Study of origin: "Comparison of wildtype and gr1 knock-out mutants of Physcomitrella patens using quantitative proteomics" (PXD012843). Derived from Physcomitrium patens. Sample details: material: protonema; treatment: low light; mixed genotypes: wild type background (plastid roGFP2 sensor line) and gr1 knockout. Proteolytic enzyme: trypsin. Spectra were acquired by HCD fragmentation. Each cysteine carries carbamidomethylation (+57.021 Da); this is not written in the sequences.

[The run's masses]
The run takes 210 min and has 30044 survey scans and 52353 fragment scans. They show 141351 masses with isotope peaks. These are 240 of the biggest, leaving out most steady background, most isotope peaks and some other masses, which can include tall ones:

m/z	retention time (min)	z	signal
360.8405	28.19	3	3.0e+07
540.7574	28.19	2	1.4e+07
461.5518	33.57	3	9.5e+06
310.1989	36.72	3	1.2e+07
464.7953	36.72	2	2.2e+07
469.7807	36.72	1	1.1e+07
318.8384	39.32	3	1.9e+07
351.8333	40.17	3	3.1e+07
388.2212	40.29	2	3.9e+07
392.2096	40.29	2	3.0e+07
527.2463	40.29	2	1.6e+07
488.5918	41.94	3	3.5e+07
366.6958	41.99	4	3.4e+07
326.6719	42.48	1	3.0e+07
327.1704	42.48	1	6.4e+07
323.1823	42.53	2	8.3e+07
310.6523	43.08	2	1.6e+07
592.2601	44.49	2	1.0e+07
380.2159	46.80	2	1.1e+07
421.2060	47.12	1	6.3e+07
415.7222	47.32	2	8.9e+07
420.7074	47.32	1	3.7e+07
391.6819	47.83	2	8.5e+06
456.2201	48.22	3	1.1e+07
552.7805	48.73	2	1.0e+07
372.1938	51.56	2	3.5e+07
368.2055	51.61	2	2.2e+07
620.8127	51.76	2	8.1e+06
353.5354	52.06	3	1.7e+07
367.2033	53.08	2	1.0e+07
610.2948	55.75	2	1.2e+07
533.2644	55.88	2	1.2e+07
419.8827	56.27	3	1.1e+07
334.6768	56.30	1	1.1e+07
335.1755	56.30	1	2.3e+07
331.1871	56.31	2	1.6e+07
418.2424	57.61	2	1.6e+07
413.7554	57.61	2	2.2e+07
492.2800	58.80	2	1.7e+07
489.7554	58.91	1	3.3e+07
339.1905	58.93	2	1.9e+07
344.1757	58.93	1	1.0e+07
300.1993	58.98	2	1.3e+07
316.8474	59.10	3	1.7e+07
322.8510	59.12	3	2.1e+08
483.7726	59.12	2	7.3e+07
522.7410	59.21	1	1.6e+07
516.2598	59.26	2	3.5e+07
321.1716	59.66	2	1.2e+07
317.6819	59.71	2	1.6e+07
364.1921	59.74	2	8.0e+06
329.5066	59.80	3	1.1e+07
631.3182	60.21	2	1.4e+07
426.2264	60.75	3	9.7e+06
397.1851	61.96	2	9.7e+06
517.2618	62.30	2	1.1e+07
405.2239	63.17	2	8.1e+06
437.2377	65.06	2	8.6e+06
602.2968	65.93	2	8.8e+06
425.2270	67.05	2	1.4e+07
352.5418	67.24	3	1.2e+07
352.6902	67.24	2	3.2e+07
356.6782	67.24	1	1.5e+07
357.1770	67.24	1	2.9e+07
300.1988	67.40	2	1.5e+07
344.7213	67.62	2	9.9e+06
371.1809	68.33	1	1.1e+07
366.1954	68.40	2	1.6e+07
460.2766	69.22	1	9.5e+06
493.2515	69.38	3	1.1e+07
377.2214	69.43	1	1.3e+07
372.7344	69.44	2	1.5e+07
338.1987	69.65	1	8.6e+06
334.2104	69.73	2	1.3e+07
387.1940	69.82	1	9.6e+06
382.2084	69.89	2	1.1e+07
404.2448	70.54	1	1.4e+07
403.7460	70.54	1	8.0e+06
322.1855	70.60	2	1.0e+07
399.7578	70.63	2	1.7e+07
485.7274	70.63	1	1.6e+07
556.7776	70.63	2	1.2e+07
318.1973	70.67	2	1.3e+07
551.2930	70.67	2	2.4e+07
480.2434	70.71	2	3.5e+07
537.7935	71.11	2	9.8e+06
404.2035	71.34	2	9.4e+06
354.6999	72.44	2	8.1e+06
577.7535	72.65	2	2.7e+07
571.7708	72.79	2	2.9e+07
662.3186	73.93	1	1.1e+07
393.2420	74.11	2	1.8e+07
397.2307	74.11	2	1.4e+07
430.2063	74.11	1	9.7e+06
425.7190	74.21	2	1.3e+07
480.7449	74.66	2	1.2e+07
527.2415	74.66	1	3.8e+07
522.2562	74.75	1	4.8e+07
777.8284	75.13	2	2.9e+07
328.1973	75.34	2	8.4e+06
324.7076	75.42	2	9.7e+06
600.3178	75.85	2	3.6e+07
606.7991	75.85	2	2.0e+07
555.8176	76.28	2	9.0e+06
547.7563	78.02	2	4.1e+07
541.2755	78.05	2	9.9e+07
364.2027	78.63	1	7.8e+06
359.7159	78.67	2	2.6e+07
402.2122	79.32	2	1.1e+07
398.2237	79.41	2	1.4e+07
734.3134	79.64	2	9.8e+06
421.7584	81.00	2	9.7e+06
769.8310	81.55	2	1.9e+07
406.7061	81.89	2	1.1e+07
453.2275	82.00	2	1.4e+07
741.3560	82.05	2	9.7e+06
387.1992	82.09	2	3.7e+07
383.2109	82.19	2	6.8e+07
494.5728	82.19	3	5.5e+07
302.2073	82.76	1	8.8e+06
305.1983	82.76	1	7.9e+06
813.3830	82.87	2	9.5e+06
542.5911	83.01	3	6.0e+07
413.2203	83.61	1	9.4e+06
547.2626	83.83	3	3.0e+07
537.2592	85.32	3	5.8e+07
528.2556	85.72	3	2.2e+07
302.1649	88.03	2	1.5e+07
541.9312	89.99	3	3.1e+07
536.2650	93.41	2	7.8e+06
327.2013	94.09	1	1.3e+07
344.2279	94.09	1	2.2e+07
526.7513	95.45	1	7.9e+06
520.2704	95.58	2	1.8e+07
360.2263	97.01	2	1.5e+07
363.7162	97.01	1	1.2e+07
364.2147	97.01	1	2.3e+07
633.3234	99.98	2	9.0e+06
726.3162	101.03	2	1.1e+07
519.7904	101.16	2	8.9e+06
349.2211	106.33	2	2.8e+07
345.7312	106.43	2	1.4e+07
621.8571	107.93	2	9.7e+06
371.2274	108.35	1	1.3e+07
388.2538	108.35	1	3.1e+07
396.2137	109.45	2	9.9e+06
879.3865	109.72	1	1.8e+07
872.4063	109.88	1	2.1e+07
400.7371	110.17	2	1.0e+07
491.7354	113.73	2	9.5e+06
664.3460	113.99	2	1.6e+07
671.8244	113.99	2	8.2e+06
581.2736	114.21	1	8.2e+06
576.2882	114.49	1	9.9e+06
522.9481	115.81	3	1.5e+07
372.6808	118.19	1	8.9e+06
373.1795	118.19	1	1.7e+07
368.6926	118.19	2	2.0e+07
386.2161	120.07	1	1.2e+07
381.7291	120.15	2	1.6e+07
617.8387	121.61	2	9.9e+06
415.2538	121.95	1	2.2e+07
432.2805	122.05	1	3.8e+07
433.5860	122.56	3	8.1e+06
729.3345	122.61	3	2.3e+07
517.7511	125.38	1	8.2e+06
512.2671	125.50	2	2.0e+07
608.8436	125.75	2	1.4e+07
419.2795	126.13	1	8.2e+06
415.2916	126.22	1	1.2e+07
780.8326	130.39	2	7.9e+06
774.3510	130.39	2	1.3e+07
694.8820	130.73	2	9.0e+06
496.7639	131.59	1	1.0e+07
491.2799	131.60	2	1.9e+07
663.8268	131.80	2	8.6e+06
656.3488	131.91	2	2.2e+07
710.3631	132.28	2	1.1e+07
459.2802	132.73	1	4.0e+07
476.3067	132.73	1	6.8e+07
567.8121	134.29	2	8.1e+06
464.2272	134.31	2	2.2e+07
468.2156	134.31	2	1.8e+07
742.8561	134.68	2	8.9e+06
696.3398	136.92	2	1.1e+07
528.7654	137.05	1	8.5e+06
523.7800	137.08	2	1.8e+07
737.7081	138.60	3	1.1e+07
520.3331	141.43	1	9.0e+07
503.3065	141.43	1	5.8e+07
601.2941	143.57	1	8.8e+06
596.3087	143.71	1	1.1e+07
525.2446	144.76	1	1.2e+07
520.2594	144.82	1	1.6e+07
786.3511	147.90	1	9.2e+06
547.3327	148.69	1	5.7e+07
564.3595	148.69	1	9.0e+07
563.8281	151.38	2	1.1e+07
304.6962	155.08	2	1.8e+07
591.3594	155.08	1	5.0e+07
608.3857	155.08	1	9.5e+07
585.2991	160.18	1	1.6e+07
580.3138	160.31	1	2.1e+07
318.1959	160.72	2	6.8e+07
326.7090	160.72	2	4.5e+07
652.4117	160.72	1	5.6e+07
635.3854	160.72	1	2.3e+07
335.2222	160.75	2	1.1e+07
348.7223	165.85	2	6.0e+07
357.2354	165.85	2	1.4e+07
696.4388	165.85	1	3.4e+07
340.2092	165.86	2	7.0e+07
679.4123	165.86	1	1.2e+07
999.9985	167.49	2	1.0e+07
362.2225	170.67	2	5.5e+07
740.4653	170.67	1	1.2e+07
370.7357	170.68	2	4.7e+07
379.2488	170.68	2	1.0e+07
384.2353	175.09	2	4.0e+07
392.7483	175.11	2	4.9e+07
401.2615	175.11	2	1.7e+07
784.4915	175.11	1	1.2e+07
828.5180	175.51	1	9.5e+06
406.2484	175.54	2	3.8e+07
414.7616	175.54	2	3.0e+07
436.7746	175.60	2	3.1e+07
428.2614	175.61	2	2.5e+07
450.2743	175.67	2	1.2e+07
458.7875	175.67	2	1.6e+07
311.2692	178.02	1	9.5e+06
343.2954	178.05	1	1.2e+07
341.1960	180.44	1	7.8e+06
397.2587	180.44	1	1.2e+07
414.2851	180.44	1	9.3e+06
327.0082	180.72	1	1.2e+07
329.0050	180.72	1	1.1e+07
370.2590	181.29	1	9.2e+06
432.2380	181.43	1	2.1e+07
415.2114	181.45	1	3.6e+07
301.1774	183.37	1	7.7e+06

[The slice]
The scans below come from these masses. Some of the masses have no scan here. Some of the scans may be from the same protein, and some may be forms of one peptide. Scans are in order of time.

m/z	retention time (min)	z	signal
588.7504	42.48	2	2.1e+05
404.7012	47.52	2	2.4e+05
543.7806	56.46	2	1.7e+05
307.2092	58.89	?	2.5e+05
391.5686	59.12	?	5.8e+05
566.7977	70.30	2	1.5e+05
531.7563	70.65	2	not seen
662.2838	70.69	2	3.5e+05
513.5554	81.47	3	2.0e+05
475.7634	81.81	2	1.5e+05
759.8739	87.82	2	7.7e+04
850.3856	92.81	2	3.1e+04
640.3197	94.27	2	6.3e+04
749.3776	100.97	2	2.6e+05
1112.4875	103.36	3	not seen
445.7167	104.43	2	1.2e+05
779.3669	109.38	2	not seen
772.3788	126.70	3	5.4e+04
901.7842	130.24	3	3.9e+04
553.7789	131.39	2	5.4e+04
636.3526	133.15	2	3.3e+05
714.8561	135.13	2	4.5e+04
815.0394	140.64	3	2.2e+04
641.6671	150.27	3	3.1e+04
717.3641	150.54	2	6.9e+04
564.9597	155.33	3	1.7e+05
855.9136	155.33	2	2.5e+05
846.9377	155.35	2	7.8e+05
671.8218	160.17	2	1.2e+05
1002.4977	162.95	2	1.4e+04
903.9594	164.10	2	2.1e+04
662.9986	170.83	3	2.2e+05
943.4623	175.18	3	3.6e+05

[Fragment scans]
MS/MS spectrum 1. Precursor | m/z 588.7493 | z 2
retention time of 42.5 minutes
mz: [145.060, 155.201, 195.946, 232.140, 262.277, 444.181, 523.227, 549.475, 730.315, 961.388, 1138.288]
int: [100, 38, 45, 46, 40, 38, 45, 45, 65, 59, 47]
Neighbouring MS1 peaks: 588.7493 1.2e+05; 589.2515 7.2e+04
Best hit: SGAGSSGYYDGR
Match probability: 90%
From: Ribulose bisphosphate carboxylase small subunit (Q9SXH1)
Fragment ions:
| m/z | ion |
|---|---|
| 145.06 | b2 |
| 730.32 | y6 |
| 961.39 | y9 |
| 232.14 | y2 |
| 444.18 | y8-NH3++ |

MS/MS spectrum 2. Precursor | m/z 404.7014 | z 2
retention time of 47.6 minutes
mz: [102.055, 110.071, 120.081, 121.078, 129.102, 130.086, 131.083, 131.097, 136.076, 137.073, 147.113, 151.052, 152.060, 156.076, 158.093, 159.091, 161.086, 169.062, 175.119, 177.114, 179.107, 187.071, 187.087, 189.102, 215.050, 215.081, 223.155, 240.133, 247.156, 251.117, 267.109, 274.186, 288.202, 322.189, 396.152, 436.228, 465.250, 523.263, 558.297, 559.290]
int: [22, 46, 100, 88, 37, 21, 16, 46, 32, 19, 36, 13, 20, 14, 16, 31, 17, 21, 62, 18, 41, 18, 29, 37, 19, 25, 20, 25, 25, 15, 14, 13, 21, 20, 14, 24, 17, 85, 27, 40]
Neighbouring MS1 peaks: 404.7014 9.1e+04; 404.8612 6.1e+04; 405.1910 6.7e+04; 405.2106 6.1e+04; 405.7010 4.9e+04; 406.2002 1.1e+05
Best hit: EGVSNFR
Match probability: 80%
From: Coatomer subunit gamma (LOC112278407, A9TP01), if the peptide is right
Fragment ions:
| m/z | ion |
|---|---|
| 120.08 | imm(F) |
| 523.26 | y4 |
| 175.12 | y1 |
| 436.23 | y3 |
| 102.06 | a1 |
| 169.06 | b2-H2O |
| 322.19 | y2 |
| 187.07 | b2 |
| 158.09 | y1-NH3 |

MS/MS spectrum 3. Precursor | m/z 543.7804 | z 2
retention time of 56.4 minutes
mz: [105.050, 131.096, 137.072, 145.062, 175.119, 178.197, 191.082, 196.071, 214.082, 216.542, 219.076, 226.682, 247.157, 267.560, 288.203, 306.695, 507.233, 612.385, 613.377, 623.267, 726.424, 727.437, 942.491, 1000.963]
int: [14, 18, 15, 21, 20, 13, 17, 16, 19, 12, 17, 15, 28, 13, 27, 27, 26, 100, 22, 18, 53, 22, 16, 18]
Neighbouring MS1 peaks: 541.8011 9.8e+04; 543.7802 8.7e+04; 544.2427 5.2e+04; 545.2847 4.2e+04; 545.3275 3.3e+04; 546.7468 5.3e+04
Best hit: GSSENPNIIR
Match probability: 99%
From: Uncharacterized protein (LOC112279995, A0A2K1KUS0)
Fragment ions:
| m/z | ion |
|---|---|
| 612.39 | y5 |
| 726.42 | y6 |
| 288.20 | y2 |
| 306.70 | y5++ |
| 145.06 | b2 |
| 175.12 | y1 |
| 214.08 | b3-H2O |
| 942.49 | y8 |

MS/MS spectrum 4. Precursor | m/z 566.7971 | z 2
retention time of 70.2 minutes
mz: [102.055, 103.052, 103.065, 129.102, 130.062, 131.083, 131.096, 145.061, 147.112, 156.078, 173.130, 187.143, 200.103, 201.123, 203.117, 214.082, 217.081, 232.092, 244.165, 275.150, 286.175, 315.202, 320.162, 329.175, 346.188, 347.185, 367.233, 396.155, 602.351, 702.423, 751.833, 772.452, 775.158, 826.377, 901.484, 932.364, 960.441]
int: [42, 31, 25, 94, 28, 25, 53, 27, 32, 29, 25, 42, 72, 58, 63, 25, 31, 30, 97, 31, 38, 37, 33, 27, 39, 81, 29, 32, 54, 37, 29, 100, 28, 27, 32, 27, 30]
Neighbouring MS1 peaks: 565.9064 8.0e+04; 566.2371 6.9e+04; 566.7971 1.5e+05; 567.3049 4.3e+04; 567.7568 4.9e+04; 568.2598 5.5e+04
Best hit: SGSEAVSSLAPK
Match probability: 99%
From: LysM domain-containing protein (PHYPA_008345, A0A2K1KDW3)
Fragment ions:
| m/z | ion |
|---|---|
| 772.45 | y8 |
| 244.17 | y2 |
| 129.10 | y1-H2O |
| 602.35 | y6 |
| 102.06 | imm(E) |
| 315.20 | y3 |
| 147.11 | y1 |
| 901.48 | y9 |
| 232.09 | b3 |
| 145.06 | b2 |
| 214.08 | b3-H2O |

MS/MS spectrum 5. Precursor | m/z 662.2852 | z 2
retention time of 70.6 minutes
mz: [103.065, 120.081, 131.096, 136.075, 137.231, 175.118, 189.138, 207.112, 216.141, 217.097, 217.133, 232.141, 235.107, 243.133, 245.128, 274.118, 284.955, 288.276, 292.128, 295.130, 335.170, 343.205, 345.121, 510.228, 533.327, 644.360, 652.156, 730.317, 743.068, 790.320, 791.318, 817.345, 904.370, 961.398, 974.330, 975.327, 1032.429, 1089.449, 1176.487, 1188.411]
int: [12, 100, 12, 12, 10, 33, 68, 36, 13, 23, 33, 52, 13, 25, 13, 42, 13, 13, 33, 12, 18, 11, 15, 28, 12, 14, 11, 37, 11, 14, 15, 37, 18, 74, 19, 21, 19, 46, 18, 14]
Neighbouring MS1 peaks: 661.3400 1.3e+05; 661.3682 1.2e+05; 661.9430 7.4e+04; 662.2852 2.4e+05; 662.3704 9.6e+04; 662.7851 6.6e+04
Compared with scan 1, the neutral mass is about 147.07 Da heavier. Shared peaks include scan 1's y2, y6 and y9. Moved by the same mass: that scan's b2 to 292.13 (b3 here).
Best hit: FSGAGSSGYYDGR
Match probability: 99%
From: Ribulose bisphosphate carboxylase small subunit (Q9SXH1)
Fragment ions:
| m/z | ion |
|---|---|
| 120.08 | imm(F) |
| 961.40 | y9 |
| 232.14 | y2 |
| 1089.45 | y11 |
| 274.12 | b3-H2O |
| 817.35 | y7 |
| 730.32 | y6 |
| 207.11 | a2 |
| 175.12 | y1 |
| 292.13 | b3 |
| 510.23 | y4 |
| 217.10 | b2-H2O |
| 1032.43 | y10 |
| 904.37 | y8 |
| 1176.49 | y12 |
| 235.11 | b2 |
| 136.08 | imm(Y) |

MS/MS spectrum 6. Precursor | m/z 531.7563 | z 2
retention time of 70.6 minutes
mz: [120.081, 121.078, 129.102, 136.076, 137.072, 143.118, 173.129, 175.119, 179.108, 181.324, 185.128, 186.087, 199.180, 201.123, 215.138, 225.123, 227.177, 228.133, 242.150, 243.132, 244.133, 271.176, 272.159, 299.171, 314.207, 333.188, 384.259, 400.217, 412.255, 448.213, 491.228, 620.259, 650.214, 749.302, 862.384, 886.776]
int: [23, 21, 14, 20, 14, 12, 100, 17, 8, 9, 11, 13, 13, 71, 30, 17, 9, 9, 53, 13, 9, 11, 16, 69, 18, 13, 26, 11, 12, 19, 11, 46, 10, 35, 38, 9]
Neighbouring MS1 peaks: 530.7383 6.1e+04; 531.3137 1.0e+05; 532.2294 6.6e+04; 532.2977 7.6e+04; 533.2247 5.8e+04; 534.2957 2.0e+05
Best hit: SLLEGDDTGR
Match probability: 99%
From: Strictosidine synthase conserved region domain-containing protein (LOC112280467, A9S814)
Fragment ions:
| m/z | ion |
|---|---|
| 173.13 | a2 |
| 201.12 | b2 |
| 620.26 | y6 |
| 862.38 | y8 |
| 749.30 | y7 |
| 215.14 | LE-CO internal |
| 448.21 | y4 |
| 314.21 | b3 |
| 225.12 | LE-H2O internal |
| 175.12 | y1 |
| 333.19 | y3 |
| 243.13 | LE internal |

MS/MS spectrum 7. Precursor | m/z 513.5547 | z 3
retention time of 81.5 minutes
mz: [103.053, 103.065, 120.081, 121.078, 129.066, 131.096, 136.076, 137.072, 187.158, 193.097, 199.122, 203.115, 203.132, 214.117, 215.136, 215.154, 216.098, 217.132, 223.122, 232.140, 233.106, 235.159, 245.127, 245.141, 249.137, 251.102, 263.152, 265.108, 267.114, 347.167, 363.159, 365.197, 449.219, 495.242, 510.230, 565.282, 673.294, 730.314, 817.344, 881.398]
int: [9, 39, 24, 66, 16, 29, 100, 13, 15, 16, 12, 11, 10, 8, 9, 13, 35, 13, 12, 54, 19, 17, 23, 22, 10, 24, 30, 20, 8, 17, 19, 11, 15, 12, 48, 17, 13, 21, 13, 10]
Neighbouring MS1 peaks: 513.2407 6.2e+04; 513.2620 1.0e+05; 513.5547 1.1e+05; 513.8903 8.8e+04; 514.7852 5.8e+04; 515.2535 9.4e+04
Compared with scan 5, the neutral mass is about 215.09 Da heavier. Shared peaks include scan 5's y2, y4, y6 and y7.
Best hit: TNFSGAGSSGYYDGR
Match probability: 99%
From: Ribulose bisphosphate carboxylase small subunit (Q9SXH1)
Fragment ions:
| m/z | ion |
|---|---|
| 136.08 | imm(Y) |
| 232.14 | y2 |
| 510.23 | y4 |
| 216.10 | b2 |
| 120.08 | imm(F) |
| 730.31 | y6 |
| 347.17 | y3 |
| 673.29 | y5 |
| 817.34 | y7 |

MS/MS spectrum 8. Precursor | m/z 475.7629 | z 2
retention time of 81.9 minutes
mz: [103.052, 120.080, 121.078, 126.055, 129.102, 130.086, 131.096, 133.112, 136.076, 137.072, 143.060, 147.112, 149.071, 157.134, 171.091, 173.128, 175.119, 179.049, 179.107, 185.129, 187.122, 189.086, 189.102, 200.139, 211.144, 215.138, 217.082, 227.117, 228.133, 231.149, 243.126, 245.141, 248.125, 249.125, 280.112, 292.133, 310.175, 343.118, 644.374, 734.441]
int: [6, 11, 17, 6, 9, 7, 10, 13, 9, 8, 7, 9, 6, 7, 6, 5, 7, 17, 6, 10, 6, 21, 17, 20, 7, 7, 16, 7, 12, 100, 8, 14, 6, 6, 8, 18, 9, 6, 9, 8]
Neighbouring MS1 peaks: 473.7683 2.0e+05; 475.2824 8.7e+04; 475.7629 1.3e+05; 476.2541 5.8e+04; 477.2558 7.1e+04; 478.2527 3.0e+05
Best hit: SETPLIYK
Match probability: 90%
From: isoleucine--tRNA ligase (LOC112293672, A0A2K1J8Y9)
Fragment ions:
| m/z | ion |
|---|---|
| 189.09 | a2 |
| 217.08 | b2 |
| 136.08 | imm(Y) |
| 310.18 | y2 |
| 129.10 | y1-H2O |
| 147.11 | y1 |
| 734.44 | y6 |
| 130.09 | y1-NH3 |

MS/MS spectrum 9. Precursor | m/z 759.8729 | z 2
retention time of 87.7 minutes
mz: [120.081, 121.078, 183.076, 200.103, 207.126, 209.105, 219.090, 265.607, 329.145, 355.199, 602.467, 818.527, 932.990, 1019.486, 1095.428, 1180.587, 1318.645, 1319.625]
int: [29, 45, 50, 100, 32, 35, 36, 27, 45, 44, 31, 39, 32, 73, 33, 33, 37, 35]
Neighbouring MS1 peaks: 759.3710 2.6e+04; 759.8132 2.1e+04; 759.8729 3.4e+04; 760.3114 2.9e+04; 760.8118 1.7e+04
Best hit: no reliable match

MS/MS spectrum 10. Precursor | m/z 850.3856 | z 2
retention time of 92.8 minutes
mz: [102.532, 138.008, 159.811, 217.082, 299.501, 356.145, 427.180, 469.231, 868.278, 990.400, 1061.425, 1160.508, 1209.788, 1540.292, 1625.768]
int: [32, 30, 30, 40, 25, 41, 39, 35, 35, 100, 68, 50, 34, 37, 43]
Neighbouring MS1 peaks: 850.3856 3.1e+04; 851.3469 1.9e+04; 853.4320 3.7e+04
Best hit: APEELVAPDSGSPDCR
Match probability: 90%
From: DUF3700 domain-containing protein (LOC112291283, A9SVZ6)
Fragment ions:
| m/z | ion |
|---|---|
| 990.40 | y9 |
| 1061.43 | y10 |
| 1160.51 | y11 |
| 356.15 | PEE internal |
| 427.18 | b4 |
| 469.23 | PEEL internal |

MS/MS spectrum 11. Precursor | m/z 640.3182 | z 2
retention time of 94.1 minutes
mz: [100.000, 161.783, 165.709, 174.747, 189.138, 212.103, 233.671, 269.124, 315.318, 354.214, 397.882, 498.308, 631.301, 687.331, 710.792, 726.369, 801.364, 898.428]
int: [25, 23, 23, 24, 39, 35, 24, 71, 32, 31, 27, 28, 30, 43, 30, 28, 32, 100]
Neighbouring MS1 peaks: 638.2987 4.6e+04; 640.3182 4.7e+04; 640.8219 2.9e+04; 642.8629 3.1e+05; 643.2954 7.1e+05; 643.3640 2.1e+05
Best hit: GPNLPNPVDGDGK
Match probability: 90%
From: isoleucine--tRNA ligase (LOC112293672, A0A2K1J8Y9)
Fragment ions:
| m/z | ion |
|---|---|
| 898.43 | y9 |
| 269.12 | b3 |
| 687.33 | y7 |
| 212.10 | PN internal |
| 801.36 | y8 |
| 631.30 | precursor-H2O++ |

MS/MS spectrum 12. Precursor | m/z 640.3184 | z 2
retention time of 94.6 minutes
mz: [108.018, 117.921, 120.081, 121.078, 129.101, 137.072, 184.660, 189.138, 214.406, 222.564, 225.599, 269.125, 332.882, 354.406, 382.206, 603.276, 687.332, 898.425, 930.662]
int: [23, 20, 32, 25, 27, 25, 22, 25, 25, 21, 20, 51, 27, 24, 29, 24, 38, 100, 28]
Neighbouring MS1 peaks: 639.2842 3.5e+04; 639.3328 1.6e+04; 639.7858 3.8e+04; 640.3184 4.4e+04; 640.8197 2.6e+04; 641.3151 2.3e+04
Same precursor as scan 11 and at about the same time. The peaks in common include scan 11's b3, y7 and y9.
Best hit: GPNLPNPVDGDGK
Match probability: 90%
From: isoleucine--tRNA ligase (LOC112293672, A0A2K1J8Y9)
Fragment ions:
| m/z | ion |
|---|---|
| 898.43 | y9 |
| 269.13 | b3 |
| 687.33 | y7 |
| 382.21 | b4 |
| 129.10 | y1-H2O |
| 137.07 | b2-H2O |

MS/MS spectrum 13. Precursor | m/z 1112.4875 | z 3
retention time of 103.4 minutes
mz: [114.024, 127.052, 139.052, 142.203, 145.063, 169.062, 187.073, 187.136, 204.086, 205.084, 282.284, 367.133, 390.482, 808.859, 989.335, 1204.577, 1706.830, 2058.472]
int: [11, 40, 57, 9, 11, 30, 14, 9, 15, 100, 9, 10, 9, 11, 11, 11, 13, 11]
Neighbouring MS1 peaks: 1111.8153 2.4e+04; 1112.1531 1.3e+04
Best hit: unidentified

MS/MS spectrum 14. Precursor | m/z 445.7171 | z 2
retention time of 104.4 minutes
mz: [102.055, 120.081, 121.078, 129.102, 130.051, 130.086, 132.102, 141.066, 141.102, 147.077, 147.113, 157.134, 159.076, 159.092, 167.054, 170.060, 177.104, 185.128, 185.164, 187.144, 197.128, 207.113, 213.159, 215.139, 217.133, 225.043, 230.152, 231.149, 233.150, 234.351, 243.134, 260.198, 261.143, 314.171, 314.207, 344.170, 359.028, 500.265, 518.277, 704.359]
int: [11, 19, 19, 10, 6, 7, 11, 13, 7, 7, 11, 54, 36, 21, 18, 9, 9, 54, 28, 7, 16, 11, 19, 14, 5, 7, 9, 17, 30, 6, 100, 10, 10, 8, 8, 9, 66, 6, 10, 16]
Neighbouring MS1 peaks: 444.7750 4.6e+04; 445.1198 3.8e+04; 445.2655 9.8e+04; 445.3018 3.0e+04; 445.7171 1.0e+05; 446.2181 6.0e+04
Best hit: DAWEELK
Match probability: 95%
From: 30S ribosomal protein 3, chloroplastic (LOC112293724, A0A2K1J6X4)
Fragment ions:
| m/z | ion |
|---|---|
| 159.08 | a2 |
| 159.09 | imm(W) |
| 704.36 | y5 |
| 147.11 | y1 |
| 102.06 | imm(E) |
| 518.28 | y4 |
| 129.10 | y1-H2O |
| 260.20 | y2 |
| 344.17 | y5-NH3++ |
| 130.09 | y1-NH3 |
| 500.27 | y4-H2O |

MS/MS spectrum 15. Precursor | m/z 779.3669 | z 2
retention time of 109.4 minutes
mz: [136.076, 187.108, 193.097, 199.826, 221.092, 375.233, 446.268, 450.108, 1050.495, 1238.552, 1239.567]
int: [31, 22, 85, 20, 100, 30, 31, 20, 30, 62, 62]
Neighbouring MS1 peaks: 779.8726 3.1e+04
Best hit: GYVSTDNNGGFASIR
Match probability: 90%
From: NAD(P)-binding domain-containing protein (LOC112278073, A9RF95)
Fragment ions:
| m/z | ion |
|---|---|
| 221.09 | b2 |
| 193.10 | a2 |
| 1238.55 | y12 |
| 136.08 | imm(Y) |
| 446.27 | y4 |
| 375.23 | y3 |
| 1050.50 | y10 |
| 187.11 | VS internal |

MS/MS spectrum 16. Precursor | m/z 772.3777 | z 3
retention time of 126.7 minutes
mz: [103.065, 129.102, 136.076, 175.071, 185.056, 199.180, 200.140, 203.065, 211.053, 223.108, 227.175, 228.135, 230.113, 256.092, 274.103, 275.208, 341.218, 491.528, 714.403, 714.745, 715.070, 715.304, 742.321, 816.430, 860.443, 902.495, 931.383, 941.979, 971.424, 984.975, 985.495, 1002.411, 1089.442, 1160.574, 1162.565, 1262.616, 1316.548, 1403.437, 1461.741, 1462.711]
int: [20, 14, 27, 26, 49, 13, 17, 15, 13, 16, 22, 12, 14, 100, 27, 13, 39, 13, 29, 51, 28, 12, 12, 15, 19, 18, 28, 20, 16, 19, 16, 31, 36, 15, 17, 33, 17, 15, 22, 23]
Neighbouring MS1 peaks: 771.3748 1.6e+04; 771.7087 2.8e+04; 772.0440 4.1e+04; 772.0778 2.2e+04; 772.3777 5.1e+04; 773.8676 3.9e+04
Best hit: DSAASYSGISLTEEAQAEDIKK with an M+2 precursor
Match probability: 90%
From: Uncharacterized protein (LOC112279995, A0A2K1KUS0)
Fragment ions:
| m/z | ion |
|---|---|
| 256.09 | b3-H2O |
| 185.06 | b2-H2O |
| 274.10 | b3 |
| 136.08 | imm(Y) |
| 175.07 | a2 |
| 1461.74 | y13 |
| 984.98 | y18++ |
| 902.50 | y8 |
| 203.07 | b2 |
| 1160.57 | y10 |
| 816.43 | y15++ |
| 230.11 | SAA internal |
| 129.10 | y1-H2O |
| 275.21 | y2 |

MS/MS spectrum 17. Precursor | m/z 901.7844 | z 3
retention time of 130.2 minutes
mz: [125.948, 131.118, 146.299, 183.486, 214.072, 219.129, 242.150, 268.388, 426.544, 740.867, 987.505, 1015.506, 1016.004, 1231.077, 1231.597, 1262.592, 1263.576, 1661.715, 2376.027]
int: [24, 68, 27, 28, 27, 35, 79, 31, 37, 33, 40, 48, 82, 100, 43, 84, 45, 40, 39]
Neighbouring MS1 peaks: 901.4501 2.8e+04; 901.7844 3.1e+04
Best hit: no peptide assigned

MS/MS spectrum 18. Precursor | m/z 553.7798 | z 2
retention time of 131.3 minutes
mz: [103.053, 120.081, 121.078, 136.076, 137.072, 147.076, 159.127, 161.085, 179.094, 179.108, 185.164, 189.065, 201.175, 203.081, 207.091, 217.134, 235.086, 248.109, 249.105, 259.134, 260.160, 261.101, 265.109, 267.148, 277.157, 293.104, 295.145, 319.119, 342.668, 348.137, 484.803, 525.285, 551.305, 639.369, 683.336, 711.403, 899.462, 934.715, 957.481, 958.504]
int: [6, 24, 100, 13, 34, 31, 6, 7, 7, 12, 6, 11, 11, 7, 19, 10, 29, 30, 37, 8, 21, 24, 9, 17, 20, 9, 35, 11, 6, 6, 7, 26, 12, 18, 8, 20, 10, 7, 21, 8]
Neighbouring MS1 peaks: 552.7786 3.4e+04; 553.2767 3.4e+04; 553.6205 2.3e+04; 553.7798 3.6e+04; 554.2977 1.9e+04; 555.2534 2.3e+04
Best hit: no peptide assigned

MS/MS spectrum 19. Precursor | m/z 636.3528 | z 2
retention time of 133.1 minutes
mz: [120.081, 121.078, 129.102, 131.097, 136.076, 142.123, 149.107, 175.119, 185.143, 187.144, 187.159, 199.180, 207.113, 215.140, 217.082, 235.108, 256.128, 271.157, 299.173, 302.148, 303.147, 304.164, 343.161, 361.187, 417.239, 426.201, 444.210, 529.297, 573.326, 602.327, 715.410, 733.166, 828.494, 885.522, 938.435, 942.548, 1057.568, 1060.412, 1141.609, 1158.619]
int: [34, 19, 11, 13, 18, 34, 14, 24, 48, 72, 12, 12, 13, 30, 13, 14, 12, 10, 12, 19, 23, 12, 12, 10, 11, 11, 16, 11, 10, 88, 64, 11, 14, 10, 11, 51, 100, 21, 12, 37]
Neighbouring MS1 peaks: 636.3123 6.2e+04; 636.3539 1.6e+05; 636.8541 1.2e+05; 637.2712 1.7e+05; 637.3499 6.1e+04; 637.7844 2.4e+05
Best hit: ITDGGLLGQIER
Match probability: 99%
From: Coatomer subunit gamma (LOC112278407, A9TP01)
Fragment ions:
| m/z | ion |
|---|---|
| 1057.57 | y10 |
| 602.33 | y5 |
| 187.14 | a2 |
| 715.41 | y6 |
| 942.55 | y9 |
| 1158.62 | y11 |
| 215.14 | b2 |
| 175.12 | y1 |
| 444.21 | b5 |
| 828.49 | y7 |
| 217.08 | TD internal |
| 343.16 | DGGL internal |
| 304.16 | y2 |
| 299.17 | LGQ internal |
| 426.20 | b5-H2O |
| 417.24 | y3 |
| 885.52 | y8 |

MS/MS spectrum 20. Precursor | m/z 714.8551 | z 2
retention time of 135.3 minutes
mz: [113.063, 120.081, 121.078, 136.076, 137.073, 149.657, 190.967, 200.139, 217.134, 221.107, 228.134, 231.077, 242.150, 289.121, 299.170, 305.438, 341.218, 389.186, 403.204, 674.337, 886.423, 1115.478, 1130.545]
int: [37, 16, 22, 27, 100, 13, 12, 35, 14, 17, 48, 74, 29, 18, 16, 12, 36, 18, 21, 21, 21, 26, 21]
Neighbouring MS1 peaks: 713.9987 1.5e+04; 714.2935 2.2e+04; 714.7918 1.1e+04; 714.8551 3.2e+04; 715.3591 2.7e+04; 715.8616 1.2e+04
Best hit: NIAPFPDPVDESK
Match probability: 90%
From: Uncharacterized protein (LOC112279995, A0A2K1KUS0)
Fragment ions:
| m/z | ion |
|---|---|
| 228.13 | b2 |
| 200.14 | a2 |
| 886.42 | y8 |
| 1130.55 | y10 |
| 674.34 | y6 |
| 120.08 | imm(F) |
| 299.17 | b3 |

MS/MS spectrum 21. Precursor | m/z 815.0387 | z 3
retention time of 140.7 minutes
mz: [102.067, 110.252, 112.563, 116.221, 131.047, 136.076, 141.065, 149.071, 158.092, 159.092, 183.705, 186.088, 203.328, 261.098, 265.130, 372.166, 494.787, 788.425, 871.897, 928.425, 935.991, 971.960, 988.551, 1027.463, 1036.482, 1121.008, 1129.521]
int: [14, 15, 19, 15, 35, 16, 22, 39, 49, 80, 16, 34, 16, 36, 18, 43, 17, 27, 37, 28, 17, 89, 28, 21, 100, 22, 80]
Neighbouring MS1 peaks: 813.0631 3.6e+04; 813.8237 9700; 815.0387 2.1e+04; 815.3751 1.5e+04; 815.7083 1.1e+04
Best hit: NAWESLDSESERVDEYSLGTR
Match probability: 90%
From: a variant or close relative of Coatomer subunit gamma (LOC112278407, A9TP01)
Fragment ions:
| m/z | ion |
|---|---|
| 1036.48 | y18++ |
| 971.96 | y17++ |
| 1129.52 | y19++ |
| 159.09 | imm(W) |
| 158.09 | a2 |
| 372.17 | b3 |
| 871.90 | y15++ |
| 186.09 | b2 |
| 928.43 | y16++ |
| 1121.01 | y19-NH3++ |
| 1027.46 | y18-H2O++ |
| 136.08 | imm(Y) |

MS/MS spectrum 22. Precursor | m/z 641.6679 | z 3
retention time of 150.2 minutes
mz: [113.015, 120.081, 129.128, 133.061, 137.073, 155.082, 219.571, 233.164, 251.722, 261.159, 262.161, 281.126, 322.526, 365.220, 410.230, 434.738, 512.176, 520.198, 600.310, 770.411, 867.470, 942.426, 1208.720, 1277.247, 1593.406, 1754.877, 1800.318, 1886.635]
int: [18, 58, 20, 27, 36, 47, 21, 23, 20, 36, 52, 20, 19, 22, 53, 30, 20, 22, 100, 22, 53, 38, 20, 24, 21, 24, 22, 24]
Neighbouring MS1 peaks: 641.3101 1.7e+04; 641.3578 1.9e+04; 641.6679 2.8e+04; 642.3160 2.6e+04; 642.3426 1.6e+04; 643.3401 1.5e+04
Best hit: AGTHELFADLPGLPDNVR with an M+1 precursor
Match probability: 60%
From: Strictosidine synthase conserved region domain-containing protein (LOC112280467, A9S814), if the peptide is right
Fragment ions:
| m/z | ion |
|---|---|
| 600.31 | y5 |
| 120.08 | imm(F) |
| 867.47 | y8 |
| 942.43 | b9 |
| 365.22 | PGLP internal |
| 770.41 | y7 |

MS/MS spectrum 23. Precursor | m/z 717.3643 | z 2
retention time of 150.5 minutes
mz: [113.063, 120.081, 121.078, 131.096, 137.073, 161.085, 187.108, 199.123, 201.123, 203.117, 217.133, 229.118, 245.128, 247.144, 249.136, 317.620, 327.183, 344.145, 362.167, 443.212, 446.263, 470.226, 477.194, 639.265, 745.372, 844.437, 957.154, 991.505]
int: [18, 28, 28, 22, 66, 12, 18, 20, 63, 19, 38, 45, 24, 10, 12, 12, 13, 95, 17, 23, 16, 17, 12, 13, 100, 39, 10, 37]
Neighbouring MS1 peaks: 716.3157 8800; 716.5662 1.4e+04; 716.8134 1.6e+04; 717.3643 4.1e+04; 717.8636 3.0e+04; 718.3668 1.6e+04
Best hit: DLDVFVPSDAVEK
Match probability: 99%
From: LysM domain-containing protein (PHYPA_008345, A0A2K1KDW3)
Fragment ions:
| m/z | ion |
|---|---|
| 745.37 | y7 |
| 344.15 | b3 |
| 201.12 | a2 |
| 229.12 | b2 |
| 844.44 | y8 |
| 991.51 | y9 |
| 120.08 | imm(F) |
| 443.21 | b4 |
| 470.23 | PSDAV internal |
| 446.26 | y4 |
| 247.14 | VF internal |

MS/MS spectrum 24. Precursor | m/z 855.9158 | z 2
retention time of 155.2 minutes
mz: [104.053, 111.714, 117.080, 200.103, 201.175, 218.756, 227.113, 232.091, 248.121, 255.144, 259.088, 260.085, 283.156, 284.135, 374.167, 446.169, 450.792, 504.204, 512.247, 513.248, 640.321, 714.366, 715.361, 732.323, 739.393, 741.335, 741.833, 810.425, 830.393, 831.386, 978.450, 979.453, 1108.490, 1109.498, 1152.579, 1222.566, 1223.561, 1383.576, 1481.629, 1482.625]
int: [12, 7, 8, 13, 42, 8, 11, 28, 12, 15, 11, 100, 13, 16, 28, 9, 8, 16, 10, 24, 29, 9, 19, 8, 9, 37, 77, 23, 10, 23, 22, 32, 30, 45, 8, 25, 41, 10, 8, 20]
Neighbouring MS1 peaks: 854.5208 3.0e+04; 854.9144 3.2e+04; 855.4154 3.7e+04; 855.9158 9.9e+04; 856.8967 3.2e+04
Best hit: unassigned

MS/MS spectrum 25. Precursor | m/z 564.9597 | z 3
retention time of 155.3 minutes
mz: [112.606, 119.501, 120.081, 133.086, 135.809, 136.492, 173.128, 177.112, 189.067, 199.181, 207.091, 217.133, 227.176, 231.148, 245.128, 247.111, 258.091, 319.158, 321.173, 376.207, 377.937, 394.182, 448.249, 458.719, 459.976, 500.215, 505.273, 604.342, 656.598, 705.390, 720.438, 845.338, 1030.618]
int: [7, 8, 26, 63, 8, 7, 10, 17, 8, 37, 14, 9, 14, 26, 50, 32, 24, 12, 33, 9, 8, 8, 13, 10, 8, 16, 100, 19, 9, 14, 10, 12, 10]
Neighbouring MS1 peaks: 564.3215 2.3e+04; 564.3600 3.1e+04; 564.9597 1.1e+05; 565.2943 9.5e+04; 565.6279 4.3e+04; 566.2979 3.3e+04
Best hit: LIPCIEFDTVGSVSR
Match probability: 90%
From: Ribulose bisphosphate carboxylase small subunit (Q9SXH1)
Fragment ions:
| m/z | ion |
|---|---|
| 505.27 | y5 |
| 245.13 | y2-NH3 |
| 199.18 | a2 |
| 120.08 | imm(F) |
| 258.09 | PC internal |
| 604.34 | y6 |
| 500.22 | PCIE internal |
| 705.39 | y7 |
| 227.18 | b2 |
| 448.25 | y4 |

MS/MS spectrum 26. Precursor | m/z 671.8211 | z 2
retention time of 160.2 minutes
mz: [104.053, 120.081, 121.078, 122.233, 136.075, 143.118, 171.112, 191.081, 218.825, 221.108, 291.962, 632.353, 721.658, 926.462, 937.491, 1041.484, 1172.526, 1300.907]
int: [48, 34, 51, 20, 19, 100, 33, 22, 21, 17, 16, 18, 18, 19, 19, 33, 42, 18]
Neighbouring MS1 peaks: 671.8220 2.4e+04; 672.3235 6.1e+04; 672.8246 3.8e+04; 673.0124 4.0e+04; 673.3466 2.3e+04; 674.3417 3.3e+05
Best hit: AVMDDFAAFVEK
Match probability: 85%
From: Albumin (ALB, P02768, Homo sapiens), a common contaminant
Fragment ions:
| m/z | ion |
|---|---|
| 143.12 | a2 |
| 104.05 | imm(M) |
| 1172.53 | y10 |
| 120.08 | imm(F) |
| 171.11 | b2 |
| 1041.48 | y9 |
| 926.46 | y8 |

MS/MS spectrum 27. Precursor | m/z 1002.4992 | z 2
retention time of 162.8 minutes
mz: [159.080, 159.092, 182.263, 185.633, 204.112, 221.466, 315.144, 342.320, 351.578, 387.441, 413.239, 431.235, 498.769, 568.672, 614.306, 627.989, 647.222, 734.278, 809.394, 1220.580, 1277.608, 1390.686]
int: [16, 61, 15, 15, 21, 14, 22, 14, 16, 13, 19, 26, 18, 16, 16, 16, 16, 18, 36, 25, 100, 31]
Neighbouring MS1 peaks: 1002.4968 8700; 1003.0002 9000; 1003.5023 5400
Best hit: WQGELLGPESLTFDAQGR
Match probability: 90%
From: Strictosidine synthase conserved region domain-containing protein (LOC112280467, A9S814)
Fragment ions:
| m/z | ion |
|---|---|
| 1277.61 | y12 |
| 159.09 | imm(W) |
| 1390.69 | y13 |
| 431.24 | y4 |
| 1220.58 | y11 |
| 315.14 | b2 |
| 413.24 | GELL internal |

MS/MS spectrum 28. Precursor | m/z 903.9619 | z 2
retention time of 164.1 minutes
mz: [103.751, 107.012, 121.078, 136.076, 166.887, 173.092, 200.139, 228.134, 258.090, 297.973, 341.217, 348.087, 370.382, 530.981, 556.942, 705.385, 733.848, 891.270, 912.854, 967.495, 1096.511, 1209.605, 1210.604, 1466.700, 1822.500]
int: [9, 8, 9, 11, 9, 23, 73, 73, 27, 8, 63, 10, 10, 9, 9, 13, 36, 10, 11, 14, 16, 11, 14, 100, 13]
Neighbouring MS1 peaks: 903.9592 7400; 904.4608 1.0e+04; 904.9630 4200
Best hit: NLIPCIEFDTVGSVSR
Match probability: 90%
From: Ribulose bisphosphate carboxylase small subunit (Q9SXH1)
Fragment ions:
| m/z | ion |
|---|---|
| 1466.70 | y13 |
| 228.13 | b2 |
| 200.14 | a2 |
| 341.22 | b3 |
| 733.85 | y13++ |
| 258.09 | PC internal |
| 1096.51 | y10 |
| 967.50 | y9 |
| 1210.60 | y11 M+1 |
| 705.39 | y7 |
| 1209.61 | y11 |

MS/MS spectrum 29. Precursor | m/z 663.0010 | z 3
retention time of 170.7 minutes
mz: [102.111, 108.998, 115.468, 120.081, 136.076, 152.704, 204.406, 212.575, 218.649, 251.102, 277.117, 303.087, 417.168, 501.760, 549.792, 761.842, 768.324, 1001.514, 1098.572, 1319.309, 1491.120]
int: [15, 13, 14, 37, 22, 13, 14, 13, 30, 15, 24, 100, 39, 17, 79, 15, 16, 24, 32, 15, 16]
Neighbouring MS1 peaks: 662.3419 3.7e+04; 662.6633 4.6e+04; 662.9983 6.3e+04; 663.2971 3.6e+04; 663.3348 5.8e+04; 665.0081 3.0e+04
Best hit: FETFSYLPPLTDDEIAK with an M+1 precursor
Match probability: 60%
From: Ribulose bisphosphate carboxylase small subunit (Q9SXH1) (or a close relative), if the peptide is right
Fragment ions:
| m/z | ion |
|---|---|
| 549.79 | y10++ |
| 120.08 | imm(F) |
| 1098.57 | y10 |
| 277.12 | b2 |
| 1001.51 | y9 |
| 136.08 | imm(Y) |

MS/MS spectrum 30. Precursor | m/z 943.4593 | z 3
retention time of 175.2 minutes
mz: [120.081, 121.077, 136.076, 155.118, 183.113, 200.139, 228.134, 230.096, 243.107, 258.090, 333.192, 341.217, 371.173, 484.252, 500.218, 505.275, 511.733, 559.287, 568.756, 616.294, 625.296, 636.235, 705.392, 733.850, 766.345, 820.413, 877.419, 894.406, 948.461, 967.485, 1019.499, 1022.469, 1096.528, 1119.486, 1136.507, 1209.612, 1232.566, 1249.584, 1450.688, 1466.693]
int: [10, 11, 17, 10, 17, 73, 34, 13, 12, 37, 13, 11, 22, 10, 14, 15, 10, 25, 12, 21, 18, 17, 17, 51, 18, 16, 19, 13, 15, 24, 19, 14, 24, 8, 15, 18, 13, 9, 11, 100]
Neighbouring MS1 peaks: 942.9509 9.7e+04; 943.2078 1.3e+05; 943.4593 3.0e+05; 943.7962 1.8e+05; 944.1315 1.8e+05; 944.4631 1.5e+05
Relative to scan 28, the neutral mass is about 1021.45 Da heavier. Recurring here: scan 28's y7, y9, y10, y11, y13 and y13++. Shifted by that mass: scan 28's b2 to 1249.58 (b10 here).
Best hit: QVDYM[Oxidation]IQQNLIPCIEFDTVGSVSR
Match probability: 99%
From: Ribulose bisphosphate carboxylase small subunit (Q9SXH1)
Fragment ions:
| m/z | ion |
|---|---|
| 1466.69 | y13 |
| 200.14 | a2 |
| 733.85 | y13++ |
| 258.09 | PC internal |
| 228.13 | b2 |
| 1096.53 | y10 |
| 967.49 | y9 |
| 371.17 | IPC internal |
| 1209.61 | y11 |
| 766.35 | b6 |
| 705.39 | y7 |
| 136.08 | imm(Y) |
| 636.24 | b5-NH3 |
| 820.41 | y8 |
| 1136.51 | b9 |
| 505.28 | y5 |
| 1022.47 | b8 |
| 500.22 | PCIE internal |
| 894.41 | b7 |
| 230.10 | PC-CO internal |
| 1232.57 | b10-NH3 |
| 243.11 | QN internal |
| 341.22 | NLI internal |
| 484.25 | y9++ |
| 120.08 | imm(F) |
| 1249.58 | b10 |
| 1119.49 | b9-NH3 |

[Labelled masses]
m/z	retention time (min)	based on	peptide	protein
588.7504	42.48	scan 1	SGAGSSGYYDGR	Ribulose bisphosphate carboxylase small subunit (Q9SXH1)
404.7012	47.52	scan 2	EGVSNFR (uncertain)	Coatomer subunit gamma (A9TP01), if the peptide is right
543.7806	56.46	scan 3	GSSENPNIIR	Uncharacterized protein (A0A2K1KUS0)
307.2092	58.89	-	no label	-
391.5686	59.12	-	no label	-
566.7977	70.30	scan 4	SGSEAVSSLAPK	LysM domain-containing protein (A0A2K1KDW3)
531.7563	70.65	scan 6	SLLEGDDTGR	Strictosidine synthase conserved region domain-containing protein (A9S814)
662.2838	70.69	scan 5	FSGAGSSGYYDGR	Ribulose bisphosphate carboxylase small subunit (Q9SXH1)
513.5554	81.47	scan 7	TNFSGAGSSGYYDGR	Ribulose bisphosphate carboxylase small subunit (Q9SXH1)
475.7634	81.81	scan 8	SETPLIYK	isoleucine--tRNA ligase (A0A2K1J8Y9)
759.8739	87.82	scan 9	no label	-
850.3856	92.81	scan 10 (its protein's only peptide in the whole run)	APEELVAPDSGSPDCR	DUF3700 domain-containing protein (A9SVZ6) (rests on one peptide)
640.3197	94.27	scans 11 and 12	GPNLPNPVDGDGK	isoleucine--tRNA ligase (A0A2K1J8Y9)
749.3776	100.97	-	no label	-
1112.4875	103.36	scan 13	no label	-
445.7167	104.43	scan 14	DAWEELK	30S ribosomal protein 3, chloroplastic (A0A2K1J6X4)
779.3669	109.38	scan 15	GYVSTDNNGGFASIR	NAD(P)-binding domain-containing protein (A9RF95)
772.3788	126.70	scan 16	DSAASYSGISLTEEAQAEDIKK with an M+2 precursor	Uncharacterized protein (A0A2K1KUS0)
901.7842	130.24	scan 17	no label	-
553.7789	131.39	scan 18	no label	-
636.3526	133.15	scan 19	ITDGGLLGQIER	Coatomer subunit gamma (A9TP01)
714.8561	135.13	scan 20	NIAPFPDPVDESK	Uncharacterized protein (A0A2K1KUS0)
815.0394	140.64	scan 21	NAWESLDSESERVDEYSLGTR	a variant or close relative of Coatomer subunit gamma (A9TP01)
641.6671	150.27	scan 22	AGTHELFADLPGLPDNVR with an M+1 precursor (uncertain)	Strictosidine synthase conserved region domain-containing protein (A9S814), if the peptide is right
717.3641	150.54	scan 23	DLDVFVPSDAVEK	LysM domain-containing protein (A0A2K1KDW3)
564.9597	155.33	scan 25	LIPCIEFDTVGSVSR	Ribulose bisphosphate carboxylase small subunit (Q9SXH1)
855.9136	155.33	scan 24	no label	-
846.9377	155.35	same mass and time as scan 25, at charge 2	LIPCIEFDTVGSVSR	Ribulose bisphosphate carboxylase small subunit (Q9SXH1)
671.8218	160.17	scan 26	AVMDDFAAFVEK	ALB of Homo sapiens, a contaminant
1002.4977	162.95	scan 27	WQGELLGPESLTFDAQGR	Strictosidine synthase conserved region domain-containing protein (A9S814)
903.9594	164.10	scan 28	NLIPCIEFDTVGSVSR	Ribulose bisphosphate carboxylase small subunit (Q9SXH1)
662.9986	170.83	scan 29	FETFSYLPPLTDDEIAK with an M+1 precursor (uncertain)	Ribulose bisphosphate carboxylase small subunit (Q9SXH1) (or a close relative), if the peptide is right
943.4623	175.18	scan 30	QVDYM[Oxidation]IQQNLIPCIEFDTVGSVSR	Ribulose bisphosphate carboxylase small subunit (Q9SXH1)

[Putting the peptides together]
- Scans 1, 5, 7, 25, 28 and 30: 6 peptides of Ribulose bisphosphate carboxylase small subunit (Q9SXH1). These scans cover residues 120-158 of its 214 residues. Scan 29 may belong here too.
- Scans 3, 16 and 20: 3 peptides of Uncharacterized protein (LOC112279995, A0A2K1KUS0). These scans cover residues 36-48, 110-131 and 167-176 of its 784 residues.
- Scans 4 and 23: 2 peptides of LysM domain-containing protein (PHYPA_008345, A0A2K1KDW3). These scans cover residues 115-127 and 303-314 of its 461 residues.
- Scans 6 and 27: 2 peptides of Strictosidine synthase conserved region domain-containing protein (LOC112280467, A9S814). These scans cover residues 66-83 and 211-220 of its 407 residues. Scan 22 may belong here too.
- Scans 8, 11 and 12: 2 peptides of isoleucine--tRNA ligase (LOC112293672, A0A2K1J8Y9). These scans cover residues 395-407 and 453-460 of its 1202 residues.
- Scans 19 and 21: 2 peptides of Coatomer subunit gamma (LOC112278407, A9TP01) or of its close relatives. Scan 2 may belong here too.